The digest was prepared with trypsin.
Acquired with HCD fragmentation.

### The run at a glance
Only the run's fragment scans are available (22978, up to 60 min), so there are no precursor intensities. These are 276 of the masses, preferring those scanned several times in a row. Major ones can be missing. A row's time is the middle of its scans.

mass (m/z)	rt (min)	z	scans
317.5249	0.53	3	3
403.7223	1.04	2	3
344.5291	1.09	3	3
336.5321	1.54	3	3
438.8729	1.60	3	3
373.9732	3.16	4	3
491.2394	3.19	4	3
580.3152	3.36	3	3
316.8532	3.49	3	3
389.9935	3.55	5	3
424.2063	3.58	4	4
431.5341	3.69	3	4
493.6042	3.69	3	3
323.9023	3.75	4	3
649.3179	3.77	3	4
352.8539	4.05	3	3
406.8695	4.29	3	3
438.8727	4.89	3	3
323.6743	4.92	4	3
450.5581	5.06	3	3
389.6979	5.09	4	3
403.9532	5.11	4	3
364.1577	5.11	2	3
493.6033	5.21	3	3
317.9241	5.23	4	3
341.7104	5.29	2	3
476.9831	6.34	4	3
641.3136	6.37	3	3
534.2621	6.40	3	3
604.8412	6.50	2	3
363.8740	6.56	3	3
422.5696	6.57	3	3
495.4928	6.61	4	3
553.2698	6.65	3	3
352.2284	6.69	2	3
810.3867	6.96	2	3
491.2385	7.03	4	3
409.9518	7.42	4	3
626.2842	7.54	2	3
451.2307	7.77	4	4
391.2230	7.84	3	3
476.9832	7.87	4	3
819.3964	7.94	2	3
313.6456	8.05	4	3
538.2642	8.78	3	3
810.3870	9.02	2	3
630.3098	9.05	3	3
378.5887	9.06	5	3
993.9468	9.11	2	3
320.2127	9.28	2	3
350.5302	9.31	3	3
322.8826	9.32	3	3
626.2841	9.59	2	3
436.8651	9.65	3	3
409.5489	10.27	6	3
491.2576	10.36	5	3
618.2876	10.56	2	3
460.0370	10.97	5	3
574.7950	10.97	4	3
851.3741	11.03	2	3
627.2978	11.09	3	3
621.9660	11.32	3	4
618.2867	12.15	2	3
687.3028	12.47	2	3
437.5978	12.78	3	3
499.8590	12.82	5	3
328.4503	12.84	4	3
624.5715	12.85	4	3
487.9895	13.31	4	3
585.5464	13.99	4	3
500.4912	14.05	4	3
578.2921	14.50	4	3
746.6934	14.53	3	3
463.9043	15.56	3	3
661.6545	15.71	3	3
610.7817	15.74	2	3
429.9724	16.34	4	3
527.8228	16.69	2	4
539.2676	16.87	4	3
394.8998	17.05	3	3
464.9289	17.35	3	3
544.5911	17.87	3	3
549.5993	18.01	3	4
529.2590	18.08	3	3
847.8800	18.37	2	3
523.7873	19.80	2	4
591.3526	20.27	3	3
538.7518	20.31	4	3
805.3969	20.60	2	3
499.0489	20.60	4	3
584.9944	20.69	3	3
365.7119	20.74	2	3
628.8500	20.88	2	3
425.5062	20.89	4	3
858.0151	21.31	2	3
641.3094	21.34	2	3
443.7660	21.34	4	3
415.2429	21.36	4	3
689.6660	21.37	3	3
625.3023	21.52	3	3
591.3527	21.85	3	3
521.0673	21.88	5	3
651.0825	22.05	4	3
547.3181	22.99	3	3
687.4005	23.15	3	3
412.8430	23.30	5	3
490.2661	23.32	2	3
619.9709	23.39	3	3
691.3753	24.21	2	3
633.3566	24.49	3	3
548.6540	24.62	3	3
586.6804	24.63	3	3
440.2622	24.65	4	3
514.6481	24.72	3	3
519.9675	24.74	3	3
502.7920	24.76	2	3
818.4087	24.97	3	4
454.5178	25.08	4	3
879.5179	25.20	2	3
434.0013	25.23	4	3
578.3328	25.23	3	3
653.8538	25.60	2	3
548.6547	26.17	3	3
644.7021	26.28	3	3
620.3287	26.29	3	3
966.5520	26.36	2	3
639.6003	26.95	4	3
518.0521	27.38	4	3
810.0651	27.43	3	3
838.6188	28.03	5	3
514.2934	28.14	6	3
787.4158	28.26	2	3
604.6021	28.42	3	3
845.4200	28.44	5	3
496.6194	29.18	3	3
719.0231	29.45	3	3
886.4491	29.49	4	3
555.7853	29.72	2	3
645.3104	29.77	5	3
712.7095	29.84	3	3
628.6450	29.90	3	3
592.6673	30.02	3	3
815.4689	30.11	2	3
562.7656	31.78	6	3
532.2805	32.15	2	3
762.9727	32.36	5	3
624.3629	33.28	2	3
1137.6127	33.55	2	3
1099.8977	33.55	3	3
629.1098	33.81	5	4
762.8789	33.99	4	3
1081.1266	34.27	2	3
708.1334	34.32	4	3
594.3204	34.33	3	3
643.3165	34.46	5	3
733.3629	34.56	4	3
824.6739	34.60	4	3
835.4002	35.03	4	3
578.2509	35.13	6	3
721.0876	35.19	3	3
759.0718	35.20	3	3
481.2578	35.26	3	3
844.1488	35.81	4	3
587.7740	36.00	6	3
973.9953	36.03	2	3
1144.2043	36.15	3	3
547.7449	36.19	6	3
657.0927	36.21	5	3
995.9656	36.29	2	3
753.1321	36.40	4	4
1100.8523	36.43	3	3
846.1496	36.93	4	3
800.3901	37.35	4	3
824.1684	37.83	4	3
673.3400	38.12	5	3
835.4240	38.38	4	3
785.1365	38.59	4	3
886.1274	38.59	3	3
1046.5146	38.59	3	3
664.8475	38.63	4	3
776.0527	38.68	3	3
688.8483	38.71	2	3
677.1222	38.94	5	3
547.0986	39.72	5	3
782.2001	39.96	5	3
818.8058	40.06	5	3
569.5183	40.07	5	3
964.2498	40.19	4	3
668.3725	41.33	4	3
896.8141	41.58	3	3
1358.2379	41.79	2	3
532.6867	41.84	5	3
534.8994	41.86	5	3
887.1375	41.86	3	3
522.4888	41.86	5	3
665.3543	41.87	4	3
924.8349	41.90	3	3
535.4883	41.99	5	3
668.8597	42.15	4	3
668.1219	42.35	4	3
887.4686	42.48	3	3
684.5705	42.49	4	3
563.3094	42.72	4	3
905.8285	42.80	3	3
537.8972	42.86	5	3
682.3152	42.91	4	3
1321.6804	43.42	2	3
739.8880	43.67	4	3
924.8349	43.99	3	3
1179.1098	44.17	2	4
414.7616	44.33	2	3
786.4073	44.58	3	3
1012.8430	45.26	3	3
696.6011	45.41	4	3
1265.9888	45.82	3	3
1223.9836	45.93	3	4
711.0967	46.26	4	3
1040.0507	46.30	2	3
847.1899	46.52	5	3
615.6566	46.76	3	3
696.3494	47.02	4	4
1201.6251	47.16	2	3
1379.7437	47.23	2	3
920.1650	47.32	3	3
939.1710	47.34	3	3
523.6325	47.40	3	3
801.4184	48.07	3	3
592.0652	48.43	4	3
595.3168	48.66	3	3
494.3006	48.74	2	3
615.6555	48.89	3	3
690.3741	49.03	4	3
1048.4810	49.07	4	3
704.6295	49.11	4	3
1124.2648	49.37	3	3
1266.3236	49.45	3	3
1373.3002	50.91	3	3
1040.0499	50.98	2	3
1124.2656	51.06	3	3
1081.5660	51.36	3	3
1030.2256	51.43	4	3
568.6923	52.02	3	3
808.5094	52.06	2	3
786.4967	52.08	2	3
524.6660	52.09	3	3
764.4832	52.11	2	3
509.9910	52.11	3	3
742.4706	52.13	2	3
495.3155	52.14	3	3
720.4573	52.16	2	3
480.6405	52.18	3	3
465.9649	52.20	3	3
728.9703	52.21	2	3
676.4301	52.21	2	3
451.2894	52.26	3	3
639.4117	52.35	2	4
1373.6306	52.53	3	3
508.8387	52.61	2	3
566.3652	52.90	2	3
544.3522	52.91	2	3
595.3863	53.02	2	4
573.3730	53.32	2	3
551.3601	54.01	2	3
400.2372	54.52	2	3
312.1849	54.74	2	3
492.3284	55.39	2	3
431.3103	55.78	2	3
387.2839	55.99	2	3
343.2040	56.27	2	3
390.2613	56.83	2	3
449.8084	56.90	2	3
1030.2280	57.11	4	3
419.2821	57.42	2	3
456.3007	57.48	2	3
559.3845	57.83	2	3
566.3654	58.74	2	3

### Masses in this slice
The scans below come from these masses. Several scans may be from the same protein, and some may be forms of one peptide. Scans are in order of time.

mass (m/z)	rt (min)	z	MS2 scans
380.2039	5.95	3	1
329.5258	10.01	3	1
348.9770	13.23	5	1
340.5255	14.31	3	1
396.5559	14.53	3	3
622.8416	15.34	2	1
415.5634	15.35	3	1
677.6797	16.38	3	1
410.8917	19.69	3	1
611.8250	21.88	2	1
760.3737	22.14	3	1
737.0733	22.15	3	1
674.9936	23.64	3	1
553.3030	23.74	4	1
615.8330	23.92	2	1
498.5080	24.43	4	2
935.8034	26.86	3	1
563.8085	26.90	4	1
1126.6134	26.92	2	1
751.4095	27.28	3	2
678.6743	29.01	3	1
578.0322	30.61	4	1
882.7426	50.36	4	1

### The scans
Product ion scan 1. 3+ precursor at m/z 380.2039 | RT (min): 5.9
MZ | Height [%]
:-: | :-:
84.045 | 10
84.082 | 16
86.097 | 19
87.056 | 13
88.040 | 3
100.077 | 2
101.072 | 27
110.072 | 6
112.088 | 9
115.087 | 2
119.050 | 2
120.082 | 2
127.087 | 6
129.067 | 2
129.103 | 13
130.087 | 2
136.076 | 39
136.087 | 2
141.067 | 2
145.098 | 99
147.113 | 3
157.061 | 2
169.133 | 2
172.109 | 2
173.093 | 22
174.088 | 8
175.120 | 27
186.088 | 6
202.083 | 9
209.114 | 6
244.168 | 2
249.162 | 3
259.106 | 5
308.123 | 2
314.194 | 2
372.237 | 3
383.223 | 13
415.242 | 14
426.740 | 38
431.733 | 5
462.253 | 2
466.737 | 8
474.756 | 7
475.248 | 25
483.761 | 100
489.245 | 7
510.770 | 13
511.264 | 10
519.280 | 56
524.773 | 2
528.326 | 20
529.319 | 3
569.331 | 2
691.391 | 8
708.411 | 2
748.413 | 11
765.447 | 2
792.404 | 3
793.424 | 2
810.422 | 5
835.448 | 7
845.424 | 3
Assignment: TANSGYLTRR (99%)
Explained peaks: {"imm(L/I)": 86.10, "imm(N)": 87.06, "imm(R-NH3)": 112.09, "imm(Y)": 136.08, "a2": 145.10, "b2": 173.09, "int(NS-CO)": 174.09, "y1": 175.12, "int(AN)": 186.09, "int(NS)": 202.08, "int(NSG)": 259.11, "int(SGY)": 308.12, "y2-NH3": 314.19, "y6^2": 383.22, "y3-NH3": 415.24, "y7^2": 426.74, "y8-H2O^2": 474.76, "y8-NH3^2": 475.25, "y8^2": 483.76, "y9-NH3^2": 510.77, "y9^2": 519.28, "y4-NH3": 528.33, "y5-NH3": 691.39, "y6-NH3": 748.41, "y6": 765.45, "y7-NH3": 835.45}

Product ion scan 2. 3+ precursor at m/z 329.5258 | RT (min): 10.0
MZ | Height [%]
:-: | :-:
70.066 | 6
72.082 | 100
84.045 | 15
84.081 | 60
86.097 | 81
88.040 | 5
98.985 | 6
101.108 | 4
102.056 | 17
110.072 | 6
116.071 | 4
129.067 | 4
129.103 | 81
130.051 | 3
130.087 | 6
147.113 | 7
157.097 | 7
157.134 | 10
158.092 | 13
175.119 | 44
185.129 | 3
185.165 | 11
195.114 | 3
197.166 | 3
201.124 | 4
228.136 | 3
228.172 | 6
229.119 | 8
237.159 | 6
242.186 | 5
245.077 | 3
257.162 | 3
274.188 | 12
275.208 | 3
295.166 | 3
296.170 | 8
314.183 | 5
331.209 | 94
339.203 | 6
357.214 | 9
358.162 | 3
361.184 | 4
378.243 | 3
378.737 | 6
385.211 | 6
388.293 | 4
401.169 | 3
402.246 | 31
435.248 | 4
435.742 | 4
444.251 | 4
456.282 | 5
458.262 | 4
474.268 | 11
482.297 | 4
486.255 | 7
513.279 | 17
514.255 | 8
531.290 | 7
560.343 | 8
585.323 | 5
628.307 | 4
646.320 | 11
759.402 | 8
Assignment: VKLDEAGVR (99%)
Explained peaks: {"imm(V)": 72.08, "imm(E-H2O)": 84.05, "imm(K-NH3)": 84.08, "imm(L/I)": 86.10, "imm(D)": 88.04, "imm(K)": 101.11, "imm(E)": 102.06, "int(AG)": 129.07, "int(GV-CO)": 129.10, "int(GV)": 157.10, "y1-NH3": 158.09, "y1": 175.12, "int(LD-CO)": 201.12, "int(AGV)": 228.14, "b2": 228.17, "int(LD)": 229.12, "int(KL)": 242.19, "int(DE)": 245.08, "y2-NH3": 257.16, "y2": 274.19, "y3-NH3": 314.18, "y3": 331.21, "int(KLD)": 357.21, "int(LDE)": 358.16, "y4": 402.25, "y8-H2O^2": 435.25, "y8-NH3^2": 435.74, "y8^2": 444.25, "b4": 456.28, "int(KLDE)": 486.26, "y5-H2O": 513.28, "y5": 531.29, "b5": 585.32, "y6-H2O": 628.31, "y6": 646.32, "y7": 759.40}

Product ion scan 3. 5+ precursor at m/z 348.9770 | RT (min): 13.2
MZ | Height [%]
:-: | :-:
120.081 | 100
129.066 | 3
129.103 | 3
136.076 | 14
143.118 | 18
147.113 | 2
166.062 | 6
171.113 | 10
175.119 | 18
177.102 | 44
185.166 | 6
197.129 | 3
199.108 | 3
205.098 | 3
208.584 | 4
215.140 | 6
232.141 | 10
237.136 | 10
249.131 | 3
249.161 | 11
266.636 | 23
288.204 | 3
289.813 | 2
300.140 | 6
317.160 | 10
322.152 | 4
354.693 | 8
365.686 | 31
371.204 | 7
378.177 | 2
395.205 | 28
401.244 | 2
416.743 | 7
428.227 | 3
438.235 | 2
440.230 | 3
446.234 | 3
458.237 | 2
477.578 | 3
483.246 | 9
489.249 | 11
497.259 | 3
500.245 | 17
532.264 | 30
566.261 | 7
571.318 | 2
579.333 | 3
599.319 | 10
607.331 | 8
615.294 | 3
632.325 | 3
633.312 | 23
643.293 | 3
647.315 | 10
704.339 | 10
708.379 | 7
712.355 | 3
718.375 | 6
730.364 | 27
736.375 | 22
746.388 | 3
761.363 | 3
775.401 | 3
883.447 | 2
Assignment: AGFEVRDVHPTHYGR (99%)
Explained peaks: {"imm(F)": 120.08, "b2": 129.07, "imm(Y)": 136.08, "int(PT-CO)": 171.11, "y1": 175.12, "int(GF-CO)": 177.10, "int(PT)": 199.11, "int(GF)": 205.10, "y2": 232.14, "int(VH)": 237.14, "y4^2": 266.64, "y7^3": 289.81, "y5^2": 317.16, "y6^2": 365.69, "int(VRD)": 371.20, "y3-NH3": 378.18, "y3": 395.21, "y11^3": 446.23, "y12^3": 489.25, "int(EVRD)": 500.25, "y4": 532.26, "y5": 633.31, "y6-H2O": 712.36, "y6": 730.36}

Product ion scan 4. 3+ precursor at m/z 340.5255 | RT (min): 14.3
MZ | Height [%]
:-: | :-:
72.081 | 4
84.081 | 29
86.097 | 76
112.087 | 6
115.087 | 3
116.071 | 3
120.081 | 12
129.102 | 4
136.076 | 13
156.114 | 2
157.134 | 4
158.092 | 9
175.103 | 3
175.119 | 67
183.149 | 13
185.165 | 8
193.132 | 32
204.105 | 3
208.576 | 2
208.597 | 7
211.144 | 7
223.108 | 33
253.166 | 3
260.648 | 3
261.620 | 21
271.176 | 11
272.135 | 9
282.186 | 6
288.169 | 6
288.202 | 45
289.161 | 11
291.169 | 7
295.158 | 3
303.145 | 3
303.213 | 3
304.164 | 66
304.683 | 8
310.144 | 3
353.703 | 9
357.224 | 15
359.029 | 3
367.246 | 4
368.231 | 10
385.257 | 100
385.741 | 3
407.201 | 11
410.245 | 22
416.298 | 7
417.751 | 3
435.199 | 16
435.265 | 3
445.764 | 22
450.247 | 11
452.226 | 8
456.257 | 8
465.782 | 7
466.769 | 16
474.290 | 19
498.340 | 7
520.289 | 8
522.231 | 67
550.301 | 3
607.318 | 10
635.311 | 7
Assignment: SYRDLPLR (99%)
Explained peaks: {"imm(L/I)": 86.10, "imm(R-NH3)": 112.09, "imm(Y)": 136.08, "y1-NH3": 158.09, "y1": 175.12, "int(LP-CO)": 183.15, "y3^2": 193.13, "b3^2": 204.11, "int(LP)": 211.14, "a2": 223.11, "b4^2": 261.62, "y2-NH3": 271.18, "int(RD)": 272.14, "y2": 288.20, "y3-H2O": 367.25, "y3-NH3": 368.23, "y3": 385.26, "b3": 407.20, "int(YRD)": 435.20, "y7^2": 466.77, "y4": 498.34, "b4": 522.23, "a5": 607.32, "b5": 635.31}

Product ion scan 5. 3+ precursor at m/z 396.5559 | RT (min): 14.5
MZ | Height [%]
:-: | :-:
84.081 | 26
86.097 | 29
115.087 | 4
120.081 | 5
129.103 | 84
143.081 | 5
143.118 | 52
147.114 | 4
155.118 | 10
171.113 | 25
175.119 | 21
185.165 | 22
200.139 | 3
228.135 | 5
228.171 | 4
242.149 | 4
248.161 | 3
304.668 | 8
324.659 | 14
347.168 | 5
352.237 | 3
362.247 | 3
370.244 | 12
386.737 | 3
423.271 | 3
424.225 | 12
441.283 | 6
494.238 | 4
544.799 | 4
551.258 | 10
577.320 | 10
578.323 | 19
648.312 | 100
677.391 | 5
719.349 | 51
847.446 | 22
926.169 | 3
Assignment: VAAVKAPGFGDR (99%)
Explained peaks: {"imm(K-NH3)": 84.08, "int(AA-CO)": 115.09, "imm(F)": 120.08, "int(AA)": 143.08, "a2": 143.12, "b2": 171.11, "y1": 175.12, "int(KA)": 200.14, "int(VK)": 228.17, "b3": 242.15, "y6^2": 324.66, "y3": 347.17, "int(AAVK)": 370.24, "y8^2": 424.23, "y4": 494.24, "y11^2": 544.80, "y5": 551.26, "y6": 648.31, "y7": 719.35, "y8": 847.45}

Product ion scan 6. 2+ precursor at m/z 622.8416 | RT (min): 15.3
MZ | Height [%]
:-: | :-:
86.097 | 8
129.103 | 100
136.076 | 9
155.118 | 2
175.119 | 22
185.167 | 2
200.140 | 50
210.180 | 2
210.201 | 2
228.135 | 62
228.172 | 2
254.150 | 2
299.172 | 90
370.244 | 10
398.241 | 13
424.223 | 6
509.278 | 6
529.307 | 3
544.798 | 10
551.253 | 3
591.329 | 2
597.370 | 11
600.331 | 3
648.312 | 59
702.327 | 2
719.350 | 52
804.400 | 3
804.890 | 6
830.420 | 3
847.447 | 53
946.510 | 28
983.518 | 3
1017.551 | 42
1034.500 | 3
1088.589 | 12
Compared with scan 5, the neutral mass is about 57.02 Da heavier. The peaks in common include scan 5's y1, y6, y7, y8, y8^2 and y11^2. Shifted by that mass: that scan's b2 to 228.14, b3 to 299.17.
Assignment: (+57.02)-VAAVKAPGFGDR (85%)
Explained peaks: {"a1": 129.10, "y1": 175.12, "a2": 200.14, "b2": 228.14, "int(VK)": 228.17, "b3": 299.17, "a4": 370.24, "b4": 398.24, "y8^2": 424.22, "y10^2": 509.28, "y11^2": 544.80, "b6": 597.37, "y6": 648.31, "y7-NH3": 702.33, "y7": 719.35, "y8-NH3": 830.42, "y8": 847.45, "y9": 946.51, "y10": 1017.55, "y11": 1088.59}

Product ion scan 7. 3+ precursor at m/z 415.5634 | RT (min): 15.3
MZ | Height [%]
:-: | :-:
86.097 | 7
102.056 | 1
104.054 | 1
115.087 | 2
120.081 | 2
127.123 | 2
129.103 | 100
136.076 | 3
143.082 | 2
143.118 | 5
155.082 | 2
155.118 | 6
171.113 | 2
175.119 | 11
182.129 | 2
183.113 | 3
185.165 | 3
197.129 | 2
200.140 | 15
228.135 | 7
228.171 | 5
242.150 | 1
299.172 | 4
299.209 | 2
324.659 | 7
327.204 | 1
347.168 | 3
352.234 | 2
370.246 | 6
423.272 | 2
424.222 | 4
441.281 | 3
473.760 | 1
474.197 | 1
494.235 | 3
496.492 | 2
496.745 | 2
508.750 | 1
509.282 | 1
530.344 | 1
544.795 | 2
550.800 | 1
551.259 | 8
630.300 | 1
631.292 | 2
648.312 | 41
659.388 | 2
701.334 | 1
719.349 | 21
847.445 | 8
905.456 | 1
Same neutral mass as scan 6, in a different charge state and at about the same time. The peaks in common include that scan's b3, y1, y6, y7, y8, y8^2, y10^2 and y11^2.
Assignment: (+57.02)-VAAVKAPGFGDR (85%)
Explained peaks: {"int(AA-CO)": 115.09, "imm(F)": 120.08, "a1": 129.10, "int(AA)": 143.08, "int(AV-CO)": 143.12, "int(PG)": 155.08, "int(AV)": 171.11, "y1": 175.12, "a2": 200.14, "b2": 228.14, "int(VK)": 228.17, "int(AAV)": 242.15, "b3": 299.17, "int(AVK)": 299.21, "y6^2": 324.66, "y3": 347.17, "int(AAVK)": 370.25, "y8^2": 424.22, "y9^2": 473.76, "int(PGFGD)": 474.20, "y4": 494.24, "y10^2": 509.28, "y11^2": 544.80, "y5": 551.26, "y6-H2O": 630.30, "y6-NH3": 631.29, "y6": 648.31, "y7-H2O": 701.33, "y7": 719.35, "y8": 847.45}

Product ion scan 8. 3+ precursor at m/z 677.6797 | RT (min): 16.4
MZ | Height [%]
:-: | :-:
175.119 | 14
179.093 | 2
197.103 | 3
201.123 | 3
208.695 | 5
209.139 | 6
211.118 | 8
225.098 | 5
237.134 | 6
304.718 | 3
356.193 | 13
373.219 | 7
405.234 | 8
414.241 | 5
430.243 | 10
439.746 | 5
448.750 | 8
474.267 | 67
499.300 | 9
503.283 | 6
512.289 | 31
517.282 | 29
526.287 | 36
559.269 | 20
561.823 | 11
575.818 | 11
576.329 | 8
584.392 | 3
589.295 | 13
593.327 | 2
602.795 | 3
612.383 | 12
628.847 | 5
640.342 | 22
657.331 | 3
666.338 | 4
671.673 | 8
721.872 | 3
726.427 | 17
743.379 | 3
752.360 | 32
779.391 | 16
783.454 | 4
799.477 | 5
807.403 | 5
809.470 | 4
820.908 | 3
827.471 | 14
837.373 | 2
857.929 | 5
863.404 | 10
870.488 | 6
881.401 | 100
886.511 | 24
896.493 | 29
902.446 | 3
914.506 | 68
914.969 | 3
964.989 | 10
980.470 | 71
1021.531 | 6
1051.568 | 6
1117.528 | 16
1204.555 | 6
Assignment: ARGITINTSHVEYDTPTR (99%)
Explained peaks: {"y1": 175.12, "int(SH-CO)": 197.10, "int(HV-CO)": 209.14, "b2-NH3": 211.12, "int(SH)": 225.10, "int(HV)": 237.13, "y3-NH3": 356.19, "y3": 373.22, "b8-H2O^2": 405.23, "b8^2": 414.24, "b9-H2O^2": 448.75, "y4": 474.27, "b5": 499.30, "b10-H2O^2": 517.28, "b10^2": 526.29, "y9^2": 559.27, "b11^2": 575.82, "a6": 584.39, "y5": 589.30, "b6": 612.38, "b12^2": 640.34, "prec-H2O^3": 671.67, "b13^2": 721.87, "b7": 726.43, "y6": 752.36, "b14^2": 779.39, "a8": 799.48, "b8-H2O": 809.47, "b15-H2O^2": 820.91, "b8": 827.47, "y7": 881.40, "a9": 886.51, "b9-H2O": 896.49, "y16^2": 902.45, "b9": 914.51, "y8": 980.47, "b10": 1051.57, "y9": 1117.53, "y10": 1204.56}

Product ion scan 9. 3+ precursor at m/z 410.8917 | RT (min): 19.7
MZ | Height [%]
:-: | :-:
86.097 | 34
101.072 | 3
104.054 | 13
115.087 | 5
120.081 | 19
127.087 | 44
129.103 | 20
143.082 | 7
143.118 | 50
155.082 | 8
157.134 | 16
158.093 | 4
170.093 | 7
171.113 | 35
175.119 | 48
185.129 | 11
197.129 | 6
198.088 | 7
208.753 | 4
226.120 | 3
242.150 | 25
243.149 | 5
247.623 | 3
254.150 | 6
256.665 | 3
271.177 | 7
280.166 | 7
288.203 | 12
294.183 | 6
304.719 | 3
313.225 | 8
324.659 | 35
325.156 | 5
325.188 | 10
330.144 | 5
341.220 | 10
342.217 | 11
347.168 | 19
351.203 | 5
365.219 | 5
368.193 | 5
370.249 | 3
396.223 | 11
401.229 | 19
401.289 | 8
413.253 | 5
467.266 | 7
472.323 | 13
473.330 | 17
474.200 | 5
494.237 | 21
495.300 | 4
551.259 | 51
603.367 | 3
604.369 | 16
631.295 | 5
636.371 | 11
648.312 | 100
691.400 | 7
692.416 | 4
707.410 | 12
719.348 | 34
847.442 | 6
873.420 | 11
Relative to scan 7, this peptide measures about 14.02 Da lighter. Shared peaks include that scan's y1, y3, y4, y5, y6, y6^2 and y7.
Assignment: VAAVK(+43.01)APGFGDR (90%)
Explained peaks: {"int(AA-CO)": 115.09, "imm(F)": 120.08, "int(PG-CO)": 127.09, "int(AA)": 143.08, "a2": 143.12, "int(PG)": 155.08, "y1-NH3": 158.09, "b2": 171.11, "y1": 175.12, "int(APG)": 226.12, "b3": 242.15, "y4^2": 247.62, "b5^2": 256.67, "int(VK(+43.01))": 271.18, "a4": 313.23, "y6^2": 324.66, "y3-NH3": 330.14, "b4": 341.22, "int(AVK(+43.01))": 342.22, "y3": 347.17, "int(AAVK(+43.01))": 413.25, "int(PGFGD)": 474.20, "y4": 494.24, "y5": 551.26, "y6": 648.31, "y7": 719.35, "y8-NH3": 873.42}

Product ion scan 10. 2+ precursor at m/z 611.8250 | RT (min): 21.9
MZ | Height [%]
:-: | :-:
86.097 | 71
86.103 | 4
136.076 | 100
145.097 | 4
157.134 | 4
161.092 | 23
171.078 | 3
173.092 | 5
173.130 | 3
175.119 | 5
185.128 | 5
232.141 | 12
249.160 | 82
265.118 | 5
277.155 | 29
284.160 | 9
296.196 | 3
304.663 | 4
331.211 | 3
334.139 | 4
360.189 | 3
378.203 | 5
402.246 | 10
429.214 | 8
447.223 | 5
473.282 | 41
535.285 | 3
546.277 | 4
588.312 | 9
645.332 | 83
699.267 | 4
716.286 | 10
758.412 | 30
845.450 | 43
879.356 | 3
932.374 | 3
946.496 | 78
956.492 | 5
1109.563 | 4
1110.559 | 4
Assignment: LYTSLGDAAVGR (99%)
Explained peaks: {"imm(L/I)": 86.10, "imm(Y)": 136.08, "y1": 175.12, "y2": 232.14, "a2": 249.16, "int(YT)": 265.12, "b2": 277.16, "y3": 331.21, "b3-H2O": 360.19, "b3": 378.20, "y4": 402.25, "b4-H2O": 447.22, "y5": 473.28, "y11-H2O^2": 546.28, "y6": 588.31, "y7": 645.33, "y8": 758.41, "y9": 845.45, "y10": 946.50, "y11": 1109.56, "y11 isotope": 1110.56}

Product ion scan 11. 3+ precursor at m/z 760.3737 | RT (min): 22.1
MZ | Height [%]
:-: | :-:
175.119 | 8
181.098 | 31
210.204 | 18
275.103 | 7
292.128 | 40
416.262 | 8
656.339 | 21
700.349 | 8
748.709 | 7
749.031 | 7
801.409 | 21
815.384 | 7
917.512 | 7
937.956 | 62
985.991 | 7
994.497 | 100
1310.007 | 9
Assignment: YQLGSEHAERTGEYLEGIAR (90%)
Explained peaks: {"y1": 175.12, "b2-NH3": 275.10, "b2": 292.13, "y4": 416.26, "y14^2": 801.41, "y17^2": 937.96, "y18-NH3^2": 985.99, "y18^2": 994.50}

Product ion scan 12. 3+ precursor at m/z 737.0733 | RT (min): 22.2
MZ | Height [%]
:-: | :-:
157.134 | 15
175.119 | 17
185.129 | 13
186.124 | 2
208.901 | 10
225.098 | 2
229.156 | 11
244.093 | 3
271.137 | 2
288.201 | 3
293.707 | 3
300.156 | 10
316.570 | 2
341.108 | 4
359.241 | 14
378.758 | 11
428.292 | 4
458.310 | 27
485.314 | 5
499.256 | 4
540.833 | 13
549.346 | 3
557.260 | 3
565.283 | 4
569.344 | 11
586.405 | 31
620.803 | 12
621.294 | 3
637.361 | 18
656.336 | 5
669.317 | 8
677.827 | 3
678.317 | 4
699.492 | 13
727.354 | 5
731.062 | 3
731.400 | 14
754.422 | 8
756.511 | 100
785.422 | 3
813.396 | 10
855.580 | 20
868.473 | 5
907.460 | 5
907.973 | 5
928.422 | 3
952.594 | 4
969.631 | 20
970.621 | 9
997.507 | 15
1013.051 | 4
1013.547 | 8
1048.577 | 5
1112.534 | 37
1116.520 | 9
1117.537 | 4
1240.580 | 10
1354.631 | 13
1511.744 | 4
Assignment: LADLRGQNEDQNVGIKVALR (99%)
Explained peaks: {"a2": 157.13, "y1": 175.12, "b2": 185.13, "int(NE)": 244.09, "y2": 288.20, "y5^2": 293.71, "b3": 300.16, "y3": 359.24, "y7^2": 378.76, "y8^2": 428.29, "y4": 458.31, "y9^2": 485.31, "b9^2": 499.26, "y10-NH3^2": 540.83, "y10^2": 549.35, "b5": 569.34, "y5": 586.41, "b11^2": 620.80, "y17^3": 637.36, "b12-NH3^2": 669.32, "b12^2": 677.83, "y6": 699.49, "b13^2": 727.35, "prec-H2O^3": 731.06, "prec-NH3^3": 731.40, "b7": 754.42, "y7": 756.51, "y8": 855.58, "b8": 868.47, "y9-NH3": 952.59, "y9": 969.63, "b9": 997.51, "y18^2": 1013.05, "y18^2 isotope": 1013.55, "y19^2": 1048.58, "b10": 1112.53, "b11": 1240.58, "b12": 1354.63}

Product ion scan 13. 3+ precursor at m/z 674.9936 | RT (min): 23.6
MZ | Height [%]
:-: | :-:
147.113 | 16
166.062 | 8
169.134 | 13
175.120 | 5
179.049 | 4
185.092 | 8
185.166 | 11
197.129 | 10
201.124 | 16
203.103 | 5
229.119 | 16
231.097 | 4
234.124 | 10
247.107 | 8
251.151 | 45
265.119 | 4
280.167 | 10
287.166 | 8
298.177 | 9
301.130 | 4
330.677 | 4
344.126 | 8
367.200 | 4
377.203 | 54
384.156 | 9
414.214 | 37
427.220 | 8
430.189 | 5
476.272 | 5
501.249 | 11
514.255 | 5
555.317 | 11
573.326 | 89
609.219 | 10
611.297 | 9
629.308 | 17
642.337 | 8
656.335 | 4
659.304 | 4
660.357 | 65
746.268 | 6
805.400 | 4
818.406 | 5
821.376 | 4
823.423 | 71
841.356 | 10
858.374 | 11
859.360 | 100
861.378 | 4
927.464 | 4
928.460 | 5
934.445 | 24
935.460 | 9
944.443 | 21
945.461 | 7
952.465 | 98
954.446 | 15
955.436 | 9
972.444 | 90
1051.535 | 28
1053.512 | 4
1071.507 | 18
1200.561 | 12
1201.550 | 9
Assignment: IHYSQN(+0.98)DLVEYSPVTEK (95%)
Explained peaks: {"y1": 147.11, "int(PV-CO)": 169.13, "int(SP)": 185.09, "int(PV)": 197.13, "int(VT)": 201.12, "int(TE-CO)": 203.10, "int(DL)": 229.12, "int(TE)": 231.10, "b2": 251.15, "int(PVT-H2O)": 280.17, "y5^2": 287.17, "int(PVT)": 298.18, "int(HY)": 301.13, "y3": 377.20, "b3": 414.21, "int(PVTE)": 427.22, "b7^2": 430.19, "y4": 476.27, "b4": 501.25, "y5-H2O": 555.32, "y5": 573.33, "b5-H2O": 611.30, "b5": 629.31, "y6": 660.36, "y7": 823.42, "b7-H2O": 841.36, "b7": 859.36, "y8-H2O": 934.45, "a8": 944.44, "y8": 952.47, "y16^2": 955.44, "b8": 972.44, "y9": 1051.54, "b9-H2O": 1053.51, "b9": 1071.51, "b10": 1200.56}

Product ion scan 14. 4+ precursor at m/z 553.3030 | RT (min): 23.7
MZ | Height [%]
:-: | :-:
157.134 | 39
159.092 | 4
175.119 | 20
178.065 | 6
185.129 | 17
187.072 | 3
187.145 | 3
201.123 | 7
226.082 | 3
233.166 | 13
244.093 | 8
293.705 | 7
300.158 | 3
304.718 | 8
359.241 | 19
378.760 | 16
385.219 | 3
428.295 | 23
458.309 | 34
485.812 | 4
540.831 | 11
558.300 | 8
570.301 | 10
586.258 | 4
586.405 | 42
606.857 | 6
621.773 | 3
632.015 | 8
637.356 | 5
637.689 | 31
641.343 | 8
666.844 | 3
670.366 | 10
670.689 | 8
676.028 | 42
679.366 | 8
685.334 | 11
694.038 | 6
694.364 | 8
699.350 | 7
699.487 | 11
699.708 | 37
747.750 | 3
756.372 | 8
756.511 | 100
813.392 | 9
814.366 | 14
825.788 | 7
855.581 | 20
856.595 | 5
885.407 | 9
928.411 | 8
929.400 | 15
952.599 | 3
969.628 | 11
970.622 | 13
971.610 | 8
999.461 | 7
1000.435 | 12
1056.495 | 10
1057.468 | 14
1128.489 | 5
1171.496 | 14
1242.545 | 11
Against scan 12, this peptide measures about 0.98 Da heavier. The peaks in common include that scan's y5, y5^2, y6, y7, y7^2, y8, y8^2 and y9. Moved by the same mass, divided by the ion's charge: scan 12's y17^3 to 637.69.
Assignment: LADLRGQN(+0.98)EDQNVGIKVALR (75%); alternatively LADLRGQ(+0.98)NEDQNVGIKVALR (10%); alternatively LADLRGQNEDQN(+0.98)VGIKVALR (5%)
The fragments leave the site open.
Explained peaks for the leading candidate: {"a2": 157.13, "y1": 175.12, "b2": 185.13, "int(AD)": 187.07, "int(QN(+0.98))": 244.09, "y5^2": 293.71, "b3": 300.16, "y3": 359.24, "y7^2": 378.76, "int(DLR)": 385.22, "y8^2": 428.30, "y4": 458.31, "y10-NH3^2": 540.83, "y5": 586.41, "y11^2": 606.86, "y17^3": 637.69, "y18^3": 676.03, "b19^3": 679.37, "y6": 699.49, "y19^3": 699.71, "y7": 756.51, "y8": 855.58, "y9-NH3": 952.60, "y9": 969.63, "y9 isotope": 970.62}

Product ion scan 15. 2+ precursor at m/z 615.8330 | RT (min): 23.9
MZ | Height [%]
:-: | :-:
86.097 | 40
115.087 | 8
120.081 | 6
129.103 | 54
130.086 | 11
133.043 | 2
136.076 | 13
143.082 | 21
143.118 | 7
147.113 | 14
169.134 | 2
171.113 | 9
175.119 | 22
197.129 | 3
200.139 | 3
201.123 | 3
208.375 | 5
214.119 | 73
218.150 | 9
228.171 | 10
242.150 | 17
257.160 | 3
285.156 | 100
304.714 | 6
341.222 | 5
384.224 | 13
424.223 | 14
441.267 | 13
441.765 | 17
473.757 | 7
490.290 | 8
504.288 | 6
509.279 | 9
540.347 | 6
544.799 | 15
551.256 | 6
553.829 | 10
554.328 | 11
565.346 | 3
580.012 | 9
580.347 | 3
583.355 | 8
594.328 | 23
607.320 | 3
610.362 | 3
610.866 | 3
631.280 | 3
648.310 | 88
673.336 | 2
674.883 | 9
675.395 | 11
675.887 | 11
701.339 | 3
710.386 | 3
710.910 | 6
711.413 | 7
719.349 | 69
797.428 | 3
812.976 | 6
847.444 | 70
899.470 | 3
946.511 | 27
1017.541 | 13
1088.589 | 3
Same neutral mass as scan 9, at another charge, but 4 min later. A modification may sit on another residue here, which would move the fragments between the two sites. Shared peaks include scan 9's y1, y5, y6 and y7.
Assignment: (+43.01)-VAAVKAPGFGDR (85%)
Explained peaks: {"a1": 115.09, "imm(F)": 120.08, "b1": 143.08, "int(AV-CO)": 143.12, "int(AV)": 171.11, "y1": 175.12, "int(KA)": 200.14, "b2": 214.12, "int(VK)": 228.17, "int(AAV)": 242.15, "a3": 257.16, "b3": 285.16, "b4": 384.22, "y8^2": 424.22, "y9^2": 473.76, "y10^2": 509.28, "y11^2": 544.80, "y5": 551.26, "b6-H2O": 565.35, "b6": 583.36, "prec-NH3^2": 607.32, "y6-NH3": 631.28, "y6": 648.31, "y7-H2O": 701.34, "y7": 719.35, "y8": 847.44, "y9": 946.51, "y10": 1017.54, "y11": 1088.59}

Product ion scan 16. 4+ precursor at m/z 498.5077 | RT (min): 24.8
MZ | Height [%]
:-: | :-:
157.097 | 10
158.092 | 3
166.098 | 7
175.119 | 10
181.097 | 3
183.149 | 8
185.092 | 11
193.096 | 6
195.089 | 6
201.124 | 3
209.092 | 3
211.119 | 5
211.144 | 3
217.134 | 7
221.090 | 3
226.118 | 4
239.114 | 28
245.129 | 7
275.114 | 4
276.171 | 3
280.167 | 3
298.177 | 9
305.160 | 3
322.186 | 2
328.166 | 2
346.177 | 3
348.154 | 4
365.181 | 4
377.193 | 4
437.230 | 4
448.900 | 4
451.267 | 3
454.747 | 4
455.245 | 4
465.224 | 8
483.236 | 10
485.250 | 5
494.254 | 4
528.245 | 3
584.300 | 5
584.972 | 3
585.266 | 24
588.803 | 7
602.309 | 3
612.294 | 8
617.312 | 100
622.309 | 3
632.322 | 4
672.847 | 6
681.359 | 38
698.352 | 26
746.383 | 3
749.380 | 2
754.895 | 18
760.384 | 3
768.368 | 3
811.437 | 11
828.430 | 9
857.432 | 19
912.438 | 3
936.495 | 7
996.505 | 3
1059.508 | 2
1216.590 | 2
Assignment: HTPFFKGYRPQFYFR (99%)
Explained peaks: {"y1-NH3": 158.09, "y1": 175.12, "a2": 211.12, "int(PF-CO)": 217.13, "int(PQ)": 226.12, "b2": 239.11, "int(PF)": 245.13, "int(FK)": 276.17, "y2-NH3": 305.16, "y2": 322.19, "int(TPF-H2O)": 328.17, "int(TPF)": 346.18, "int(GYR)": 377.19, "b4-H2O": 465.22, "b4": 483.24, "y3": 485.25, "prec-NH3^4": 494.25, "y13^3": 584.97, "y8^2": 588.80, "b5-H2O": 612.29, "y9^2": 617.31, "y4": 632.32, "y10-NH3^2": 672.85, "y10^2": 681.36, "y11-NH3^2": 746.38, "y11^2": 754.90, "y5": 760.38, "y12^2": 828.43, "y6": 857.43, "y7-NH3": 996.51, "y9-NH3": 1216.59}

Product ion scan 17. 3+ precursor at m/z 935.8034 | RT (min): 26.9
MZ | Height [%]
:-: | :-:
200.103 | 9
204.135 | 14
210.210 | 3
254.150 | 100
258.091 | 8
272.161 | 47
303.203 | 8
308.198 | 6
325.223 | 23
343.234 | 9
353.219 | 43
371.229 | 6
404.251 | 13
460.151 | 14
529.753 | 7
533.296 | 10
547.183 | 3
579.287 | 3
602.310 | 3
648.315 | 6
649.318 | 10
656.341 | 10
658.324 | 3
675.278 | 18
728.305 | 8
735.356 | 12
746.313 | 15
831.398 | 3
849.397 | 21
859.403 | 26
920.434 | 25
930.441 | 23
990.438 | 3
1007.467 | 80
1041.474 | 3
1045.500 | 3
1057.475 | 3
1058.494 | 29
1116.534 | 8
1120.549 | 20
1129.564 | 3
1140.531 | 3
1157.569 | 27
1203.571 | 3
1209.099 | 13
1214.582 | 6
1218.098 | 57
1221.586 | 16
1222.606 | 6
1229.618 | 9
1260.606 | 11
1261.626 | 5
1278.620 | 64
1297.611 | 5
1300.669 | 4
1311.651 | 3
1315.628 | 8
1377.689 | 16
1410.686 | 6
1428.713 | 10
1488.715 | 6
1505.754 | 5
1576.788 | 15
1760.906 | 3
Assignment: ALSVPC(+57.02)SDSKAIAQVGTISANSDETVGK (99%)
Explained peaks: {"int(AQ)": 200.10, "y2": 204.14, "b3-H2O": 254.15, "int(PC(+57.02))": 258.09, "b3": 272.16, "y3": 303.20, "a4": 343.23, "b4-H2O": 353.22, "b4": 371.23, "y4": 404.25, "int(PC(+57.02)SD)": 460.15, "y5": 533.30, "int(PC(+57.02)SDS)": 547.18, "y6": 648.32, "int(PC(+57.02)SDSK)": 675.28, "y7": 735.36, "y8-H2O": 831.40, "y8": 849.40, "y9": 920.43, "y10-NH3": 990.44, "y10": 1007.47, "b10": 1045.50, "b11": 1116.53, "y11": 1120.55, "y24-H2O^2": 1209.10, "y24^2": 1218.10, "y12": 1221.59, "b12": 1229.62, "y13-H2O": 1260.61, "y13": 1278.62, "b13": 1300.67, "y14": 1377.69, "b14": 1428.71, "y15-NH3": 1488.72, "y15": 1505.75, "y16": 1576.79, "y18": 1760.91}

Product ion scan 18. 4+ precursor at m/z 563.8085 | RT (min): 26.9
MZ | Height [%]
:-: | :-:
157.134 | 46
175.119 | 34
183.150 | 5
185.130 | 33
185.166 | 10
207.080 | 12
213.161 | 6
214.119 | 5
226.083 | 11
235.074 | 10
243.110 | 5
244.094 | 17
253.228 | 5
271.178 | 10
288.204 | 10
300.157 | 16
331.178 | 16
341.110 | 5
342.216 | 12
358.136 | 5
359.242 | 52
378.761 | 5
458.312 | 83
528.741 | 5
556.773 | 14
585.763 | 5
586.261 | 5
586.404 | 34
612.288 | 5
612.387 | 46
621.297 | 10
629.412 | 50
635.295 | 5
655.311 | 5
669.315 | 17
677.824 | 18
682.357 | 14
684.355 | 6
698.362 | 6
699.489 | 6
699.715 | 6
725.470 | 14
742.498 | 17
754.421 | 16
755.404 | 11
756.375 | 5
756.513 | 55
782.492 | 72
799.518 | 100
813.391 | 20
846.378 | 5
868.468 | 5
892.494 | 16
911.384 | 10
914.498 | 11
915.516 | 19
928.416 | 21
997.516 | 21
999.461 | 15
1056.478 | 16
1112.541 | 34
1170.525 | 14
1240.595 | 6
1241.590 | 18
Against scan 12, the neutral mass is about 43.01 Da heavier. The peaks in common include that scan's b9, b10, b11, b12^2, y1, y2, y3 and y4. Shifted by that mass: scan 12's y5 to 629.41, y6 to 742.50, y7 to 799.52.
Assignment: LADLRGQNEDQNVGIK(+43.01)VALR (90%)
Explained peaks: {"a2": 157.13, "y1": 175.12, "b2": 185.13, "int(NV)": 214.12, "int(NE-H2O)": 226.08, "int(QN)": 243.11, "int(NE)": 244.09, "y2-NH3": 271.18, "y2": 288.20, "b3": 300.16, "y3-NH3": 342.22, "int(DQN)": 358.14, "y3": 359.24, "y4": 458.31, "b10^2": 556.77, "b11-NH3^2": 612.29, "y5-NH3": 612.39, "y5": 629.41, "b12-NH3^2": 669.32, "b12^2": 677.82, "y6-NH3": 725.47, "y6": 742.50, "b7": 754.42, "y7-NH3": 782.49, "y7": 799.52, "b8": 868.47, "b9": 997.52, "b10": 1112.54, "b11": 1240.60}

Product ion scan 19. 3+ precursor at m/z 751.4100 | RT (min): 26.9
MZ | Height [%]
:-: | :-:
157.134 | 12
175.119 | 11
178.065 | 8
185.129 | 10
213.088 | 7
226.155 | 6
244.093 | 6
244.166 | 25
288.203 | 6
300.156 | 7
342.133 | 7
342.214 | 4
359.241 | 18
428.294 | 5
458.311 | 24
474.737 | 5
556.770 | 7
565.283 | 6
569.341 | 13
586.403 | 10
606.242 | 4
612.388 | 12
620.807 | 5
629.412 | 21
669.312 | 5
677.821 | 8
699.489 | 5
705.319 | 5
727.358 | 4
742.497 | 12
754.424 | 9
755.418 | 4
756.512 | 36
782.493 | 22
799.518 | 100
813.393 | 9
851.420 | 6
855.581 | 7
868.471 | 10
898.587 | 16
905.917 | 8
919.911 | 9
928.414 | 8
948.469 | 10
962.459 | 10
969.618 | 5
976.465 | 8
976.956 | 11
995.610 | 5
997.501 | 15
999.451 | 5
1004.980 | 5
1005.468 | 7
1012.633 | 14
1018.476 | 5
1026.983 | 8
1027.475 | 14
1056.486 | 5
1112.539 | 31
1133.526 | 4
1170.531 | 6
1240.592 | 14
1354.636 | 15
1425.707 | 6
The same neutral mass as scan 18, at another charge and at about the same time. The peaks in common include that scan's b12^2, y1, y2, y3, y4, y5, y6 and y7.
Assignment: LADLRGQNEDQNVGIK(+43.01)VALR (90%)
Explained peaks: {"a2": 157.13, "y1": 175.12, "b2": 185.13, "int(NE)": 244.09, "y2": 288.20, "b3": 300.16, "y3-NH3": 342.21, "y3": 359.24, "y4": 458.31, "b10^2": 556.77, "b5": 569.34, "y5-NH3": 612.39, "b11^2": 620.81, "y5": 629.41, "b12-NH3^2": 669.31, "b12^2": 677.82, "b13^2": 727.36, "y6": 742.50, "b7": 754.42, "y7-NH3": 782.49, "y7": 799.52, "b8": 868.47, "y8": 898.59, "y9-NH3": 995.61, "b9": 997.50, "y9": 1012.63, "b10": 1112.54, "b11": 1240.59, "b12": 1354.64}

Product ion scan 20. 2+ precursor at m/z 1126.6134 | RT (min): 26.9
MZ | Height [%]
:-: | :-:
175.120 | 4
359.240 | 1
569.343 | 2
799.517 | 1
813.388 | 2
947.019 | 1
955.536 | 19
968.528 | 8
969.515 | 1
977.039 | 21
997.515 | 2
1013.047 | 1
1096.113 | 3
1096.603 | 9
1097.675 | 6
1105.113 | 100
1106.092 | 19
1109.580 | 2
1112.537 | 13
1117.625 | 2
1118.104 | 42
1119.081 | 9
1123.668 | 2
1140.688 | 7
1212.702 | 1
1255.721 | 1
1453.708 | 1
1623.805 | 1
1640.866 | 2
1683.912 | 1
Assignment: LADLRGQNEDQNVGIK(+43.01)VALR (35%)
Explained peaks: {"y1": 175.12, "y3": 359.24, "b5": 569.34, "y7": 799.52, "y17-NH3^2": 968.53, "a9": 969.52, "y17^2": 977.04, "b9": 997.52, "b10": 1112.54, "prec-NH3^2": 1118.10, "y10-NH3": 1123.67, "y10": 1140.69, "y11": 1255.72, "b13": 1453.71, "b15": 1623.81}

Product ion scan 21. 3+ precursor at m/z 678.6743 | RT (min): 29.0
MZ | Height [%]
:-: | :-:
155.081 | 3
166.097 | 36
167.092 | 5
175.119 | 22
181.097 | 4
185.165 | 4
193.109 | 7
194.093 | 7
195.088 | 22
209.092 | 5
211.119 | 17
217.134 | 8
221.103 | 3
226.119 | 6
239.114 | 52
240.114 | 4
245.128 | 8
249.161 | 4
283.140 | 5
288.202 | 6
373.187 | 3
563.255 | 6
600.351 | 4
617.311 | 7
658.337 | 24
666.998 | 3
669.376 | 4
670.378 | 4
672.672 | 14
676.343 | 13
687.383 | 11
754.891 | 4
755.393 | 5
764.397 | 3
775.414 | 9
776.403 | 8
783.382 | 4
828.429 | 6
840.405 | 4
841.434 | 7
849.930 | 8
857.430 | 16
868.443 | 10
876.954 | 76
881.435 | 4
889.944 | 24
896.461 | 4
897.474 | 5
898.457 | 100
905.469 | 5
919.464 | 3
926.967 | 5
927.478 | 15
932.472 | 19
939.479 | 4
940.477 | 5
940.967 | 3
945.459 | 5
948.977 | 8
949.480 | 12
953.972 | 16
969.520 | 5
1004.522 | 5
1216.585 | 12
Relative to scan 16, the neutral mass is about 43.00 Da heavier. Recurring here: scan 16's b2, y1, y6 and y9^2. Moved by the same mass, divided by the ion's charge: that scan's y11^2 to 776.40, y12^2 to 849.93.
Assignment: HTPFFK(+43.01)GYRPQFYFR (85%)
Explained peaks: {"y1": 175.12, "a2": 211.12, "int(PF-CO)": 217.13, "b2-H2O": 221.10, "int(PQ)": 226.12, "b2": 239.11, "b2 isotope": 240.11, "int(PF)": 245.13, "int(PQF)": 373.19, "y9^2": 617.31, "prec-H2O^3": 672.67, "y11^2": 776.40, "int(PFFK(+43.01)GY)": 783.38, "y12^2": 849.93, "y6": 857.43, "y13-NH3^2": 889.94, "y13^2": 898.46, "y14^2": 948.98, "y14^2 isotope": 949.48, "y9-NH3": 1216.59}

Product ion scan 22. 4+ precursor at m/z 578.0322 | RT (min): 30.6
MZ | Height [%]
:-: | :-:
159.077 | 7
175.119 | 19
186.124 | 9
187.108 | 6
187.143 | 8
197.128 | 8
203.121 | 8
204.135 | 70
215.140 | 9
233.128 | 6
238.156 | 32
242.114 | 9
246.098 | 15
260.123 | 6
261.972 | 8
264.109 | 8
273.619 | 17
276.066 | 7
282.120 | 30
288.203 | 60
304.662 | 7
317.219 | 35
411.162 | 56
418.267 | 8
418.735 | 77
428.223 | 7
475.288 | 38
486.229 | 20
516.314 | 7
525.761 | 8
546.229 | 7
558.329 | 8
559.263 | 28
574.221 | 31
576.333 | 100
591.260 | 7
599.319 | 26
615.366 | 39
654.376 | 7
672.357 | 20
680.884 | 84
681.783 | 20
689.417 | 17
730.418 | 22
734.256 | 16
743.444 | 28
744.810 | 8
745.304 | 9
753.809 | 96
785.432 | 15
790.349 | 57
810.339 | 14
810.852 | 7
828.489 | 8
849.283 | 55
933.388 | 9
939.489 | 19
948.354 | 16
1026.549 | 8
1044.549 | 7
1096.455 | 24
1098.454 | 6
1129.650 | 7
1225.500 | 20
Assignment: GSHEYC(+57.02)DVMGRVDIITGTLGK picked at isotope +1 (99%)
Explained peaks: {"int(TG)": 159.08, "y2-H2O": 186.12, "y2-NH3": 187.11, "int(IT-CO)": 187.14, "int(IT-H2O)": 197.13, "y2": 204.14, "int(IT)": 215.14, "int(TGT-H2O)": 242.11, "int(TGT)": 260.12, "b3-H2O": 264.11, "int(C(+57.02)D)": 276.07, "b3": 282.12, "y3": 317.22, "b4": 411.16, "y4": 418.27, "int(GRVD)": 428.22, "y5": 475.29, "a5": 546.23, "y6-H2O": 558.33, "b5": 574.22, "y6": 576.33, "y12^2": 615.37, "y13^2": 680.88, "y7": 689.42, "y14^2": 730.42, "b6": 734.26, "b13-H2O^2": 744.81, "b13-NH3^2": 745.30, "b13^2": 753.81, "b14^2": 810.34, "b7": 849.28, "b8": 948.35}

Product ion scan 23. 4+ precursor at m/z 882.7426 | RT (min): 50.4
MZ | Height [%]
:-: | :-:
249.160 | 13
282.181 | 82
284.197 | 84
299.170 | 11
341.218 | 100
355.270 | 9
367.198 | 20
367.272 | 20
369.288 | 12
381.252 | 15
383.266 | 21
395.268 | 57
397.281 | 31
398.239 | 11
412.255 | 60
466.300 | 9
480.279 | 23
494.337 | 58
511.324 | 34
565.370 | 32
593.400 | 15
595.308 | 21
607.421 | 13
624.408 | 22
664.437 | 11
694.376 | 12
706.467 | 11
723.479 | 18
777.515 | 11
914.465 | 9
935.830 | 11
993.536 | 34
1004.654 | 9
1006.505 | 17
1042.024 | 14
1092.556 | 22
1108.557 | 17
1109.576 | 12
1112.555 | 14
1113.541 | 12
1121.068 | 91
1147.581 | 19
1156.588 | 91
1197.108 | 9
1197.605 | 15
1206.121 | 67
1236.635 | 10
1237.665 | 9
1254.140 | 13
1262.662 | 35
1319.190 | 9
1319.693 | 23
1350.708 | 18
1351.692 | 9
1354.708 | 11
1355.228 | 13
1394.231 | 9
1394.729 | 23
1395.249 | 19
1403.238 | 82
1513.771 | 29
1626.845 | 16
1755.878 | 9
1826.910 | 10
Assignment: NILAVIVPALLVAGTANAAEIYNKDGNKVDLYGK (99%)
Explained peaks: {"int(PAL)": 282.18, "int(LAV)": 284.20, "b3": 341.22, "y3": 367.20, "int(IVPA)": 381.25, "int(AVIV)": 383.27, "int(PALL)": 395.27, "int(ILAV)": 397.28, "b4": 412.26, "y4": 480.28, "int(PALLV)": 494.34, "b5": 511.32, "int(PALLVA)": 565.37, "y5": 595.31, "b6": 624.41, "y6": 694.38, "b7": 723.48, "y27^3": 935.83, "y9": 993.54, "b10": 1004.65, "y18^2": 1006.51, "y19^2": 1042.02, "y20^2": 1092.56, "y10": 1108.56, "y21-NH3^2": 1112.56, "y21^2": 1121.07, "y22-H2O^2": 1147.58, "y22^2": 1156.59, "y23-H2O^2": 1197.11, "y23-NH3^2": 1197.61, "y23^2": 1206.12, "y11": 1236.64, "y24-NH3^2": 1254.14, "y24^2": 1262.66, "y25^2": 1319.19, "y25^2 isotope": 1319.69, "y12": 1350.71, "y26^2": 1354.71, "y27-H2O^2": 1394.23, "y27-NH3^2": 1394.73, "y27^2": 1403.24, "y13": 1513.77, "y14": 1626.85, "y15": 1755.88, "y16": 1826.91}

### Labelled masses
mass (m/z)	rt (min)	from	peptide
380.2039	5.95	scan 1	TANSGYLTRR
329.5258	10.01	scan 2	VKLDEAGVR
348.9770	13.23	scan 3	AGFEVRDVHPTHYGR
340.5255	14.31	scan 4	SYRDLPLR
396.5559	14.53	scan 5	VAAVKAPGFGDR
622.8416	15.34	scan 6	(+57.02)-VAAVKAPGFGDR
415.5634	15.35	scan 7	(+57.02)-VAAVKAPGFGDR
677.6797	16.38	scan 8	ARGITINTSHVEYDTPTR
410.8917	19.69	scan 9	VAAVK(+43.01)APGFGDR
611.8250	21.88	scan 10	LYTSLGDAAVGR
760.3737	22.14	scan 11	YQLGSEHAERTGEYLEGIAR
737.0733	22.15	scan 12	LADLRGQNEDQNVGIKVALR
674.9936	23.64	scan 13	IHYSQN(+0.98)DLVEYSPVTEK
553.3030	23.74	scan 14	LADLRGQN(+0.98)EDQNVGIKVALR (site uncertain)
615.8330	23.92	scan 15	(+43.01)-VAAVKAPGFGDR
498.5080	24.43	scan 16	HTPFFKGYRPQFYFR
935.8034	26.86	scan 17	ALSVPC(+57.02)SDSKAIAQVGTISANSDETVGK
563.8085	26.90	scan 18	LADLRGQNEDQNVGIK(+43.01)VALR
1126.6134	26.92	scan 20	LADLRGQNEDQNVGIK(+43.01)VALR (only a guess)
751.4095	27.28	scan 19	LADLRGQNEDQNVGIK(+43.01)VALR
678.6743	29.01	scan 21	HTPFFK(+43.01)GYRPQFYFR
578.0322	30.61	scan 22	GSHEYC(+57.02)DVMGRVDIITGTLGK picked at isotope +1
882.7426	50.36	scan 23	NILAVIVPALLVAGTANAAEIYNKDGNKVDLYGK